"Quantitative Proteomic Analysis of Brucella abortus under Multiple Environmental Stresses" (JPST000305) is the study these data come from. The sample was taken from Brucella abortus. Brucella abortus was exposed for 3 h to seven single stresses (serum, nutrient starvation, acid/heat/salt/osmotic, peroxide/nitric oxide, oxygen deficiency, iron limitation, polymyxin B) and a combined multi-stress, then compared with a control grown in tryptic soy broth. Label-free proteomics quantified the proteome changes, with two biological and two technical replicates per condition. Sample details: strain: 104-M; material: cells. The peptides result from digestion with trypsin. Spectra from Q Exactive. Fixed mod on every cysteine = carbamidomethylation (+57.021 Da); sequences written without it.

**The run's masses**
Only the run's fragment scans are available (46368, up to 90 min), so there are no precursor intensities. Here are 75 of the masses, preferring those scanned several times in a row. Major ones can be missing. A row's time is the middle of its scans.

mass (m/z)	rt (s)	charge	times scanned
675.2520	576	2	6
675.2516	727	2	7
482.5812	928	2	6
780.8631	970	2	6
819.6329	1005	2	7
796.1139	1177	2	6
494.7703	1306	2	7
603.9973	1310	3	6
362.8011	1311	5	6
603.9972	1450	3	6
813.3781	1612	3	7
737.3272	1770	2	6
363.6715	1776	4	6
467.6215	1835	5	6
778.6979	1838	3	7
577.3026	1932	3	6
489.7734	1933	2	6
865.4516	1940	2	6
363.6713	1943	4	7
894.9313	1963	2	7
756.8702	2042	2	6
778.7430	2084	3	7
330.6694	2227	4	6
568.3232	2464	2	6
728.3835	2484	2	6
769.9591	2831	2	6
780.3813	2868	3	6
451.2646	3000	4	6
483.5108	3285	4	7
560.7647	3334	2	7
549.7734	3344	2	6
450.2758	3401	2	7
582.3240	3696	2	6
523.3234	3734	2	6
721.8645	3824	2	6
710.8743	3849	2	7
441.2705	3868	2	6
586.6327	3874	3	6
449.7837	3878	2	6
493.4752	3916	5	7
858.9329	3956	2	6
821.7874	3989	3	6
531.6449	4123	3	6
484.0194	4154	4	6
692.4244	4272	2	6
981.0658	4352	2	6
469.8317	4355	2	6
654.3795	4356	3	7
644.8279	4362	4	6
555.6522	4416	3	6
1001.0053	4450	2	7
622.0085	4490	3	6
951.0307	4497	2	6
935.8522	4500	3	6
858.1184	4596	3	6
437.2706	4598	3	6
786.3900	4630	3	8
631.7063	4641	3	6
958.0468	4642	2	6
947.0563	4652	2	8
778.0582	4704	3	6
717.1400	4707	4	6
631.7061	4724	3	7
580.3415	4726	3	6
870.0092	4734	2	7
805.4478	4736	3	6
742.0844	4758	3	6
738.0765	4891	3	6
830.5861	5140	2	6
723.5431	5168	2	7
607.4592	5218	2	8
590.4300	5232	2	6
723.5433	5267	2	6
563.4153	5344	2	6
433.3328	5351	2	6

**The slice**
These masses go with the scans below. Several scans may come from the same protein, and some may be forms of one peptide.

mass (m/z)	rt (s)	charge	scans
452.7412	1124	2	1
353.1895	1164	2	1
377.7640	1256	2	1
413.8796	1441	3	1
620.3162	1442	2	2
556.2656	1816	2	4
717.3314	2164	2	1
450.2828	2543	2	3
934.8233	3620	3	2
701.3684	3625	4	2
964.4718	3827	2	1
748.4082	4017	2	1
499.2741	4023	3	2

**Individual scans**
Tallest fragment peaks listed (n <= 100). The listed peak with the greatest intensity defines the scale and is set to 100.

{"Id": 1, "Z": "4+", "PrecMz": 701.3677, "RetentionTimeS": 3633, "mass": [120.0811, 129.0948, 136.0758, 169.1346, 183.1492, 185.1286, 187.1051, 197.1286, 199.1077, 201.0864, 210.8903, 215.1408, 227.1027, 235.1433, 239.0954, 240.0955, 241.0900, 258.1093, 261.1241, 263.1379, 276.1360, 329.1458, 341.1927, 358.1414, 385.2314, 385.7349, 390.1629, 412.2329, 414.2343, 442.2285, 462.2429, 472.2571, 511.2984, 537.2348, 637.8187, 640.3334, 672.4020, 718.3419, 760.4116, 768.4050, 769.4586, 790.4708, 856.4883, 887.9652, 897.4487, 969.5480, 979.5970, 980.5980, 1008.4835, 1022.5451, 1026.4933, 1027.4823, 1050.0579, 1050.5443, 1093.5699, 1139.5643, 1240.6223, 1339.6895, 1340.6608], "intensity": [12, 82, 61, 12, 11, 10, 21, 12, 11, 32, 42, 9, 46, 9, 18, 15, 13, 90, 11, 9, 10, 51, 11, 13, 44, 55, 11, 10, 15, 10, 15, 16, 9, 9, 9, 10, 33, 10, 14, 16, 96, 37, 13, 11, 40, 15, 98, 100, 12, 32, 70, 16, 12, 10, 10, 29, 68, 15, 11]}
Sequence: AGEAIVYPAHGVGQIVTIEEQEVAGHK - 99%
Source protein: Hypothetical transcriptional regulator (BruAb1_1750, Q57BB6)
Labelled peaks: [(136.0758, "Y immonium"), (240.0955, "b3-H2O"), (258.1093, "b3"), (329.1458, "b4"), (341.1927, "y3"), (412.2329, "y4"), (414.2343, "a5"), (442.2285, "b5"), (511.2984, "y5"), (640.3334, "y6"), (768.4050, "y7"), (897.4487, "y8"), (1008.4835, "y9-H2O"), (1026.4933, "y9"), (1050.0579, "y20++"), (1139.5643, "y10"), (1240.6223, "y11"), (1339.6895, "y12")]

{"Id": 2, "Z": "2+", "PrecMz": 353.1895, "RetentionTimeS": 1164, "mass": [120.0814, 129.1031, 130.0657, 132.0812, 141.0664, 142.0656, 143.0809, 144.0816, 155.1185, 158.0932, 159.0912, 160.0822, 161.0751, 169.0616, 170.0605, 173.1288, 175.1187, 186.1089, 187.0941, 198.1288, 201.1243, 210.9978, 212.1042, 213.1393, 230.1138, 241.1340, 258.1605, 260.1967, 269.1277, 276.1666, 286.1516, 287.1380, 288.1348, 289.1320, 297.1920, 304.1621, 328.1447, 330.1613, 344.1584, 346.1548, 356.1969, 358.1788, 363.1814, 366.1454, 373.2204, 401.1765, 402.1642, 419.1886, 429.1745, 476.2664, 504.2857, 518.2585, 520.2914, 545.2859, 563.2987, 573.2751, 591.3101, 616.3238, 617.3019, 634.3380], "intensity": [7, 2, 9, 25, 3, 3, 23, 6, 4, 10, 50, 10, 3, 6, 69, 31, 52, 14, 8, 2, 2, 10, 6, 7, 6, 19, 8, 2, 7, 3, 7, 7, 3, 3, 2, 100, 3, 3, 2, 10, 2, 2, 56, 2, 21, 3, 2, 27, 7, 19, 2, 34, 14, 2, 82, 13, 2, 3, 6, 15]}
Sequence: AASIGMR - 99%
Source protein: Hypothetical transcriptional regulator (BruAb1_1750, Q57BB6)
Labelled peaks: [(143.0809, "b2"), (158.0932, "y1-NH3"), (175.1187, "y1"), (212.1042, "b3-H2O"), (230.1138, "b3"), (289.1320, "y2-NH3"), (346.1548, "y3-NH3"), (363.1814, "y3"), (476.2664, "y4"), (545.2859, "y5-H2O"), (563.2987, "y5"), (616.3238, "y6-H2O"), (617.3019, "y6-NH3"), (634.3380, "y6")]

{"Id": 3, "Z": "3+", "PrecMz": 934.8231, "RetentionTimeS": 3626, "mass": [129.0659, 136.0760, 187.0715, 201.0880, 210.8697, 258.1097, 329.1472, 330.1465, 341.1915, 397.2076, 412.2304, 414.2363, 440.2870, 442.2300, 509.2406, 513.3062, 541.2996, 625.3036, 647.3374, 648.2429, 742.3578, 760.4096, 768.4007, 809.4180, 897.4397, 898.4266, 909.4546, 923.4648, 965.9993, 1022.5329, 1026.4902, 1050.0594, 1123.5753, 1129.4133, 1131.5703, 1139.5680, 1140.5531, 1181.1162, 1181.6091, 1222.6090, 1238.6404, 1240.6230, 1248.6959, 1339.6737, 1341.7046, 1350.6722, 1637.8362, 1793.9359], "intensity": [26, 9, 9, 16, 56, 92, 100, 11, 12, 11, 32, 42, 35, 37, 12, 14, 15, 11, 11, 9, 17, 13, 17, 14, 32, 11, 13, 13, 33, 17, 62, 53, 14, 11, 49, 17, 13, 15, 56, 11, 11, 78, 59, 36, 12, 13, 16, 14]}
The same neutral mass as scan 1, in a different charge state and at about the same time. Shared peaks include that scan's y4, y7, y8, y9, y10, y11, y12 and y20++.
Sequence: AGEAIVYPAHGVGQIVTIEEQEVAGHK - 99%
Source protein: Hypothetical transcriptional regulator (BruAb1_1750, Q57BB6)
Labelled peaks: [(129.0659, "b2"), (136.0760, "Y immonium"), (187.0715, "internal GE"), (201.0880, "internal EA"), (258.1097, "b3"), (329.1472, "b4"), (341.1915, "y3"), (412.2304, "y4"), (414.2363, "a5"), (442.2300, "b5"), (513.3062, "a6"), (541.2996, "b6"), (768.4007, "y7"), (897.4397, "y8"), (965.9993, "y18++"), (1026.4902, "y9"), (1050.0594, "y20++"), (1131.5703, "y21++"), (1139.5680, "y10"), (1181.1162, "y22++"), (1222.6090, "b13"), (1240.6230, "y11"), (1339.6737, "y12"), (1350.6722, "b14"), (1637.8362, "y15"), (1793.9359, "y17")]

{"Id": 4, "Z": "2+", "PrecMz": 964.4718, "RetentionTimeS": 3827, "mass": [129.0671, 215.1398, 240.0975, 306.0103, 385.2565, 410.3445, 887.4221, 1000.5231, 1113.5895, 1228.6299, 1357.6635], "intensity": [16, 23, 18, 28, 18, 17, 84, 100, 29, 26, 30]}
Sequence: ELEQAEDILGYETYVR - 90%
Source protein: CbiG, precorrin-3B C17-methyltransferase (BruAb1_1290, Q57CK7)
Labelled peaks: [(215.1398, "a2"), (887.4221, "y7"), (1000.5231, "y8"), (1113.5895, "y9"), (1228.6299, "y10"), (1357.6635, "y11")]

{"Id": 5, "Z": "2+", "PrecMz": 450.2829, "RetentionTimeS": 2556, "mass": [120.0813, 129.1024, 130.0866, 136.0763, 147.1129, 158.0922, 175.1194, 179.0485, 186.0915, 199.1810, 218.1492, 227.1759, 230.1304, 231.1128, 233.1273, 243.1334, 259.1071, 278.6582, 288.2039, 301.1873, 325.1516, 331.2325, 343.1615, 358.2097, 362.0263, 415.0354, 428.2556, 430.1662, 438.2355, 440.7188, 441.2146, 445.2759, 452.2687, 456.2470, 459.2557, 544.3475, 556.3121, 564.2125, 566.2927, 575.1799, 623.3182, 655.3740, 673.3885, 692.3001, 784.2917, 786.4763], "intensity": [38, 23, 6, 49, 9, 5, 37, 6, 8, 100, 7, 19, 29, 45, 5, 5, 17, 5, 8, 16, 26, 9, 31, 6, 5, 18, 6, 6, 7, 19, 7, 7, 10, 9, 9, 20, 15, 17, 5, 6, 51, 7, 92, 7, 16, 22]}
Sequence: LIEVNLAK - 99%
Source protein: Hypothetical transcriptional regulator (BruAb1_1750, Q57BB6)
Labelled peaks: [(129.1024, "y1-H2O"), (130.0866, "y1-NH3"), (147.1129, "y1"), (199.1810, "a2"), (218.1492, "y2"), (227.1759, "b2"), (325.1516, "internal EVN-H2O"), (331.2325, "y3"), (343.1615, "internal EVN"), (428.2556, "y4-NH3"), (445.2759, "y4"), (456.2470, "internal IEVN"), (544.3475, "y5"), (655.3740, "y6-H2O"), (673.3885, "y6"), (786.4763, "y7")]

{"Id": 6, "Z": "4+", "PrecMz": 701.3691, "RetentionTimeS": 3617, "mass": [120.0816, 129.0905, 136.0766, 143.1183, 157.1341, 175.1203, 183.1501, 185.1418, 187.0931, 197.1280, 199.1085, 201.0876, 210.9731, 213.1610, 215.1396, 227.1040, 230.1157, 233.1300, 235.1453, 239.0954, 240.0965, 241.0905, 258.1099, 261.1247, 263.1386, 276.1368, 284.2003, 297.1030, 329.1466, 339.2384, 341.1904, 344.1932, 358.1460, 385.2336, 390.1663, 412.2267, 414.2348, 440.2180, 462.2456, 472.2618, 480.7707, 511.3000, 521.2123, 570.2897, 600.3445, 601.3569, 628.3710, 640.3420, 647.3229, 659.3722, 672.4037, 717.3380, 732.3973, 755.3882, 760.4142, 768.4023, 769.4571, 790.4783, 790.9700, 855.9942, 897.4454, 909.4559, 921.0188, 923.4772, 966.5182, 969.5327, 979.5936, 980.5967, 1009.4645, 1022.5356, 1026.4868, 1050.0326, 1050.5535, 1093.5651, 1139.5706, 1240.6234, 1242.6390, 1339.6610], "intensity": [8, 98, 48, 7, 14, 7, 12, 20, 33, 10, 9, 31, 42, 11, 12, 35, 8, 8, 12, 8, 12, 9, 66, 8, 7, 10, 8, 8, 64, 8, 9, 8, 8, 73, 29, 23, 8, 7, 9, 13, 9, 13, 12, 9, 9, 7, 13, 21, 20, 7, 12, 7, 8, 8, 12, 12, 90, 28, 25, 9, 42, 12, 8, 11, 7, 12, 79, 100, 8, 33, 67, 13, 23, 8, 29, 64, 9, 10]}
The same neutral mass as scan 3, in a different charge state and at about the same time. Shared peaks include scan 3's b4, y3, y4, y7, y8, y9, y10 and y11.
Sequence: AGEAIVYPAHGVGQIVTIEEQEVAGHK - 99%
Source protein: Hypothetical transcriptional regulator (BruAb1_1750, Q57BB6)
Labelled peaks: [(136.0766, "Y immonium"), (230.1157, "a3"), (240.0965, "b3-H2O"), (258.1099, "b3"), (329.1466, "b4"), (341.1904, "y3"), (412.2267, "y4"), (440.2180, "y8-H2O++"), (462.2456, "internal PAHGV"), (511.3000, "y5"), (570.2897, "y10++"), (640.3420, "y6"), (768.4023, "y7"), (897.4454, "y8"), (1009.4645, "y9-NH3"), (1026.4868, "y9"), (1139.5706, "y10"), (1240.6234, "y11")]
Further peaks fit a co-eluting peptide: YPEMPVFQKPIPPSVLTR (3+), giving y1 175.1203, b2 261.1247, b3 390.1663, y6 672.4037, y7 769.4571, y9 979.5936

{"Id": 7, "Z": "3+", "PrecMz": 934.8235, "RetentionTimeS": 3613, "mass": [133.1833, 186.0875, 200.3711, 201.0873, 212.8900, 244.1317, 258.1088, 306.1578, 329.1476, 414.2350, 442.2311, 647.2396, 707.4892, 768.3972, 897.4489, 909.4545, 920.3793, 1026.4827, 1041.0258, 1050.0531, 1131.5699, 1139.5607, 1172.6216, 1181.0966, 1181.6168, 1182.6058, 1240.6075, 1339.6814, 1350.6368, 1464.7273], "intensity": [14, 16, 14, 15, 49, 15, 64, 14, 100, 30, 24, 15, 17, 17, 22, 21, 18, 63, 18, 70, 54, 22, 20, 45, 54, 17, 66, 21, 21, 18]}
Same precursor as scan 3 and at about the same time. Recurring here: scan 3's y8, y9, y10, y11, y12, y20++, y21++ and y22++.
Sequence: AGEAIVYPAHGVGQIVTIEEQEVAGHK - 90%
Source protein: Hypothetical transcriptional regulator (BruAb1_1750, Q57BB6)
Labelled peaks: [(186.0875, "internal GQ"), (201.0873, "internal EA"), (258.1088, "b3"), (306.1578, "internal PAH"), (329.1476, "b4"), (414.2350, "a5"), (442.2311, "b5"), (768.3972, "y7"), (897.4489, "y8"), (1026.4827, "y9"), (1041.0258, "y20-H2O++"), (1050.0531, "y20++"), (1131.5699, "y21++"), (1139.5607, "y10"), (1172.6216, "y22-NH3++"), (1181.0966, "y22++"), (1240.6075, "y11"), (1339.6814, "y12")]

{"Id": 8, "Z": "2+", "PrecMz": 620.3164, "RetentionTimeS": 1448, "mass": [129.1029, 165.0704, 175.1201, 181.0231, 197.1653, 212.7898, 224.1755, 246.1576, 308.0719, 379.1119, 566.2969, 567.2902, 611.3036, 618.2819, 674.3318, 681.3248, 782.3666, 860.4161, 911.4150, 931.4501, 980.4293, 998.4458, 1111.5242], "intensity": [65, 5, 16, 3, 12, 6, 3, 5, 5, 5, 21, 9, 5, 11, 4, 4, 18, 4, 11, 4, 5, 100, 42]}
Sequence: KLSETDYVER - 99%
Source protein: Hypothetical transcriptional regulator (BruAb1_1750, Q57BB6)
Labelled peaks: [(175.1201, "y1"), (224.1755, "b2-H2O"), (566.2969, "y4"), (611.3036, "parent-H2O++"), (674.3318, "b6"), (681.3248, "y5"), (782.3666, "y6"), (911.4150, "y7"), (980.4293, "y8-H2O"), (998.4458, "y8"), (1111.5242, "y9")]

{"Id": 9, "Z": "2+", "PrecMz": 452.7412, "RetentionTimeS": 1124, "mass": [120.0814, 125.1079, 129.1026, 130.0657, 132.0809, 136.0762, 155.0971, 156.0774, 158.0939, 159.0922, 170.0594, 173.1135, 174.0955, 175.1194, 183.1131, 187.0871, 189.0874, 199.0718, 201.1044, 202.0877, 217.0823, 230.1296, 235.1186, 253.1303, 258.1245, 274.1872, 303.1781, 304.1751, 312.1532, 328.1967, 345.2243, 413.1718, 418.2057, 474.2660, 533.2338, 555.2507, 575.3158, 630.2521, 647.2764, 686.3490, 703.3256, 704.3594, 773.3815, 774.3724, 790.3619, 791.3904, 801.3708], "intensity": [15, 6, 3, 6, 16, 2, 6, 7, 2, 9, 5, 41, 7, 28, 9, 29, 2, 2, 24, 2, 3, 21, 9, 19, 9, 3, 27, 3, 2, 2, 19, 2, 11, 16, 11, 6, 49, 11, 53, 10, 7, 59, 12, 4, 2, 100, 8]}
Sequence: LSETEAVR - 99%
Source protein: Hypothetical transcriptional regulator (BruAb1_1750, Q57BB6)
Labelled peaks: [(158.0939, "y1-NH3"), (175.1194, "y1"), (183.1131, "b2-H2O"), (189.0874, "internal SE-CO"), (199.0718, "internal SE-H2O"), (217.0823, "internal SE"), (274.1872, "y2"), (312.1532, "b3-H2O"), (328.1967, "y3-NH3"), (345.2243, "y3"), (474.2660, "y4"), (575.3158, "y5"), (686.3490, "y6-H2O"), (704.3594, "y6"), (773.3815, "y7-H2O"), (774.3724, "y7-NH3"), (791.3904, "y7")]
Further peaks fit a co-eluting peptide: AWNDDGAR (2+), giving b2 258.1245, y3 303.1781, y4 418.2057, y5 533.2338, y6 647.2764

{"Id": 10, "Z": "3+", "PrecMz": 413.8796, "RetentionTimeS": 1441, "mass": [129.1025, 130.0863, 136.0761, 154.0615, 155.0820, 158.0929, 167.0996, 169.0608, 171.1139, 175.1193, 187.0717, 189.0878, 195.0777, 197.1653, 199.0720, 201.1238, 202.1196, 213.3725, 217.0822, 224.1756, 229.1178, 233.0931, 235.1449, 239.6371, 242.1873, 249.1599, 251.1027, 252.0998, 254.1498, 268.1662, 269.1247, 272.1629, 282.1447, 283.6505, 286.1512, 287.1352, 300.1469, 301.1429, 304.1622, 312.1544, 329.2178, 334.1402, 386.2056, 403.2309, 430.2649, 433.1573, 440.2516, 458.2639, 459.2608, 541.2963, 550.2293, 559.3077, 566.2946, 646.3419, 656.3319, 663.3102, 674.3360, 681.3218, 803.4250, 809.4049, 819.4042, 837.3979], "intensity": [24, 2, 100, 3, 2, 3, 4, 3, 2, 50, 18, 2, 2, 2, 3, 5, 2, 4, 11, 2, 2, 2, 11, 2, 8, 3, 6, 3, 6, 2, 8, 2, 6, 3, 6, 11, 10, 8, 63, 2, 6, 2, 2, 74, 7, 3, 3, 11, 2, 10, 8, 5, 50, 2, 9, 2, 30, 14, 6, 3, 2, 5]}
The same neutral mass as scan 8, at another charge and at about the same time. Shared peaks include scan 8's b6, y1, y4 and y5.
Sequence: KLSETDYVER - 99%
Source protein: Hypothetical transcriptional regulator (BruAb1_1750, Q57BB6)
Labelled peaks: [(136.0761, "Y immonium"), (158.0929, "y1-NH3"), (175.1193, "y1"), (189.0878, "internal SE-CO"), (199.0720, "internal SE-H2O"), (201.1238, "internal LS"), (202.1196, "y3++"), (217.0822, "internal SE"), (224.1756, "b2-H2O"), (229.1178, "internal VE"), (242.1873, "b2"), (283.6505, "y4++"), (286.1512, "y2-H2O"), (287.1352, "y2-NH3"), (304.1622, "y2"), (329.2178, "b3"), (386.2056, "y3-NH3"), (403.2309, "y3"), (430.2649, "a4"), (433.1573, "internal SETD"), (440.2516, "b4-H2O"), (458.2639, "b4"), (541.2963, "b5-H2O"), (559.3077, "b5"), (566.2946, "y4"), (646.3419, "a6"), (656.3319, "b6-H2O"), (663.3102, "y5-H2O"), (674.3360, "b6"), (681.3218, "y5"), (809.4049, "a7"), (837.3979, "b7")]

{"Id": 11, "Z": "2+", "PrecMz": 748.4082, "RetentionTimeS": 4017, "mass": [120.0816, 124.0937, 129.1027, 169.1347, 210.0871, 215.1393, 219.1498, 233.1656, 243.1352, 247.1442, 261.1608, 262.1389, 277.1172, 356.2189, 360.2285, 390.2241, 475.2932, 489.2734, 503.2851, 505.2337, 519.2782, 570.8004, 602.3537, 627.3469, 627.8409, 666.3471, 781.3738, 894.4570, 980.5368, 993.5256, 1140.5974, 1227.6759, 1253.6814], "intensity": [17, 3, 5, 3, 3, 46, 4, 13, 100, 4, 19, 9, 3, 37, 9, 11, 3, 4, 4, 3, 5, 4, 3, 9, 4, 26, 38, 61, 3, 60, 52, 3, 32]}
Sequence: LELFVIDFEKDK - 99%
Source protein: Hypothetical transcriptional regulator (BruAb1_1750, Q57BB6)
Labelled peaks: [(120.0816, "F immonium"), (129.1027, "y1-H2O"), (215.1393, "a2"), (219.1498, "internal FV-CO"), (233.1656, "internal LF-CO"), (243.1352, "b2"), (247.1442, "internal FV"), (261.1608, "internal LF"), (262.1389, "y2"), (277.1172, "internal FE"), (356.2189, "b3"), (360.2285, "internal LFV"), (475.2932, "a4"), (489.2734, "internal ELFV"), (503.2851, "b4"), (505.2337, "internal IDFE"), (519.2782, "y4"), (570.8004, "y9++"), (602.3537, "b5"), (627.3469, "y10++"), (666.3471, "y5"), (781.3738, "y6"), (894.4570, "y7"), (993.5256, "y8"), (1140.5974, "y9"), (1253.6814, "y10")]

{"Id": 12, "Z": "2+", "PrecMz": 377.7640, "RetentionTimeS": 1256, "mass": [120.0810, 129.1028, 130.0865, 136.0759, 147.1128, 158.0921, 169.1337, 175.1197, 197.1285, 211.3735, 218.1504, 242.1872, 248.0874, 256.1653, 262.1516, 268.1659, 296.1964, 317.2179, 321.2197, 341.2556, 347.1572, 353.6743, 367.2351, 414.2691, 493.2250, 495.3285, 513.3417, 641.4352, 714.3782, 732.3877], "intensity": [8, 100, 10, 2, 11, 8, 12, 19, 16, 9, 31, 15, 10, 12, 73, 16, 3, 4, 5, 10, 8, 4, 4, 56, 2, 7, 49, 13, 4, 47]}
Sequence: LKVPVAK - 99%
Source protein: Hypothetical transcriptional regulator (BruAb1_1750, Q57BB6)
Labelled peaks: [(129.1028, "y1-H2O"), (130.0865, "y1-NH3"), (147.1128, "y1"), (218.1504, "y2"), (242.1872, "b2"), (268.1659, "internal PVA"), (296.1964, "b6-NH3++"), (317.2179, "y3"), (321.2197, "y6++"), (341.2556, "b3"), (367.2351, "internal VPVA"), (414.2691, "y4"), (513.3417, "y5"), (641.4352, "y6")]

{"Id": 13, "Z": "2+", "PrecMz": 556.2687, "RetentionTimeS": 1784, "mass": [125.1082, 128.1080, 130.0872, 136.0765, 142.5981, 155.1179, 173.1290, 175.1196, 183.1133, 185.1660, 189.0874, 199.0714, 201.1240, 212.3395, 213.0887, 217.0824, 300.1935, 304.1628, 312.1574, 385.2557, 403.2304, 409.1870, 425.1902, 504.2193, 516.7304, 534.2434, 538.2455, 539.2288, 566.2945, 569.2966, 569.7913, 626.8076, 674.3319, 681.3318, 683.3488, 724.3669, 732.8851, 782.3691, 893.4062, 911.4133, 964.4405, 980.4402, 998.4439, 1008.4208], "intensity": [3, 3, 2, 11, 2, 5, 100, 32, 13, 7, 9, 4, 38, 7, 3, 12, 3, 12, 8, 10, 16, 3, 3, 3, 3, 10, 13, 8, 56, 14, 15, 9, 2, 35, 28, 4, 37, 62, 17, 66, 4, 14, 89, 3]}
Relative to scan 10, this peptide measures about 128.09 Da lighter. The peaks in common include that scan's y1, y2, y3 and y4. Shifted by that mass: scan 10's b3 to 201.1240 (b2 here).
Sequence: LSETDYVER - 99%
Source protein: Hypothetical transcriptional regulator (BruAb1_1750, Q57BB6)
Labelled peaks: [(136.0765, "Y immonium"), (173.1290, "a2"), (175.1196, "y1"), (183.1133, "b2-H2O"), (189.0874, "internal SE-CO"), (199.0714, "internal SE-H2O"), (201.1240, "b2"), (217.0824, "internal SE"), (304.1628, "y2"), (312.1574, "b3-H2O"), (403.2304, "y3"), (566.2945, "y4"), (782.3691, "y6"), (893.4062, "y7-H2O"), (911.4133, "y7"), (980.4402, "y8-H2O"), (998.4439, "y8")]

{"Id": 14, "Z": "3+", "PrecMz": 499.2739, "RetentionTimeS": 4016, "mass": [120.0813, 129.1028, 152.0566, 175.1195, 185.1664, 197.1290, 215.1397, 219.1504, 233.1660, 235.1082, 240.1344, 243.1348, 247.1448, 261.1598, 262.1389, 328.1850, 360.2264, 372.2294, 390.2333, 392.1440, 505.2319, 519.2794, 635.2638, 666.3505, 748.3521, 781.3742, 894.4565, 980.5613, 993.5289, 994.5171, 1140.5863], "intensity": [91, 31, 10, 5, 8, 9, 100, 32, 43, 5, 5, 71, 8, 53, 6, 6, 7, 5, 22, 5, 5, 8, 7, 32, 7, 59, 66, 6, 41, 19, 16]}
Same neutral mass as scan 11, in a different charge state and at about the same time. Shared peaks include that scan's b2, y2, y4, y5, y6, y7, y8 and y9.
Sequence: LELFVIDFEKDK - 99%
Source protein: Hypothetical transcriptional regulator (BruAb1_1750, Q57BB6)
Labelled peaks: [(120.0813, "F immonium"), (129.1028, "y1-H2O"), (215.1397, "a2"), (219.1504, "internal FV-CO"), (233.1660, "internal LF-CO"), (243.1348, "b2"), (247.1448, "internal FV"), (261.1598, "internal LF"), (262.1389, "y2"), (328.1850, "internal VID"), (360.2264, "internal LFV"), (372.2294, "y3-H2O"), (390.2333, "y3"), (392.1440, "internal DFE"), (505.2319, "internal IDFE"), (519.2794, "y4"), (666.3505, "y5"), (781.3742, "y6"), (894.4565, "y7"), (993.5289, "y8"), (1140.5863, "y9")]

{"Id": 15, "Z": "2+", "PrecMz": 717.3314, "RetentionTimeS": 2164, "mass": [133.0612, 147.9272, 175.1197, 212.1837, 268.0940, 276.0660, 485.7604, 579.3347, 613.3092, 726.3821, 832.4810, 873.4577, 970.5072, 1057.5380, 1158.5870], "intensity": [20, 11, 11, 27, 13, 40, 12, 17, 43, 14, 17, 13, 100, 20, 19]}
Sequence: DCTSPFLHETAR - 99%
Source protein: CbiG, precorrin-3B C17-methyltransferase (BruAb1_1290, Q57CK7)
Labelled peaks: [(175.1197, "y1"), (276.0660, "b2"), (485.7604, "y8++"), (613.3092, "y5"), (726.3821, "y6"), (873.4577, "y7"), (970.5072, "y8"), (1057.5380, "y9"), (1158.5870, "y10")]

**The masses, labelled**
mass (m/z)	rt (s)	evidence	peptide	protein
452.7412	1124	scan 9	LSETEAVR	Hypothetical transcriptional regulator (Q57BB6)
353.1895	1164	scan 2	AASIGMR	Hypothetical transcriptional regulator (Q57BB6)
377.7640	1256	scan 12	LKVPVAK	Hypothetical transcriptional regulator (Q57BB6)
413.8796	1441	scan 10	KLSETDYVER	Hypothetical transcriptional regulator (Q57BB6)
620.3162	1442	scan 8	KLSETDYVER	Hypothetical transcriptional regulator (Q57BB6)
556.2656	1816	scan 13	LSETDYVER	Hypothetical transcriptional regulator (Q57BB6)
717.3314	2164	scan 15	DCTSPFLHETAR	CbiG, precorrin-3B C17-methyltransferase (Q57CK7)
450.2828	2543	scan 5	LIEVNLAK	Hypothetical transcriptional regulator (Q57BB6)
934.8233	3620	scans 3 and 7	AGEAIVYPAHGVGQIVTIEEQEVAGHK	Hypothetical transcriptional regulator (Q57BB6)
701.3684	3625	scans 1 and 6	AGEAIVYPAHGVGQIVTIEEQEVAGHK	Hypothetical transcriptional regulator (Q57BB6)
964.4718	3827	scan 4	ELEQAEDILGYETYVR	CbiG, precorrin-3B C17-methyltransferase (Q57CK7)
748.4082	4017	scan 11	LELFVIDFEKDK	Hypothetical transcriptional regulator (Q57BB6)
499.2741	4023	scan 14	LELFVIDFEKDK	Hypothetical transcriptional regulator (Q57BB6)

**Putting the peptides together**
- Scans 1, 2, 3, 5, 6, 7, 8, 9, 10, 11, 12, 13 and 14: 8 peptides of Hypothetical transcriptional regulator (BruAb1_1750, Q57BB6). These scans cover residues 20-58, 61-84 and 160-175 of its 194 residues.
- Scans 4 and 15: 2 peptides of CbiG, precorrin-3B C17-methyltransferase (BruAb1_1290, Q57CK7). These scans cover residues 245-256 and 332-347 of its 564 residues.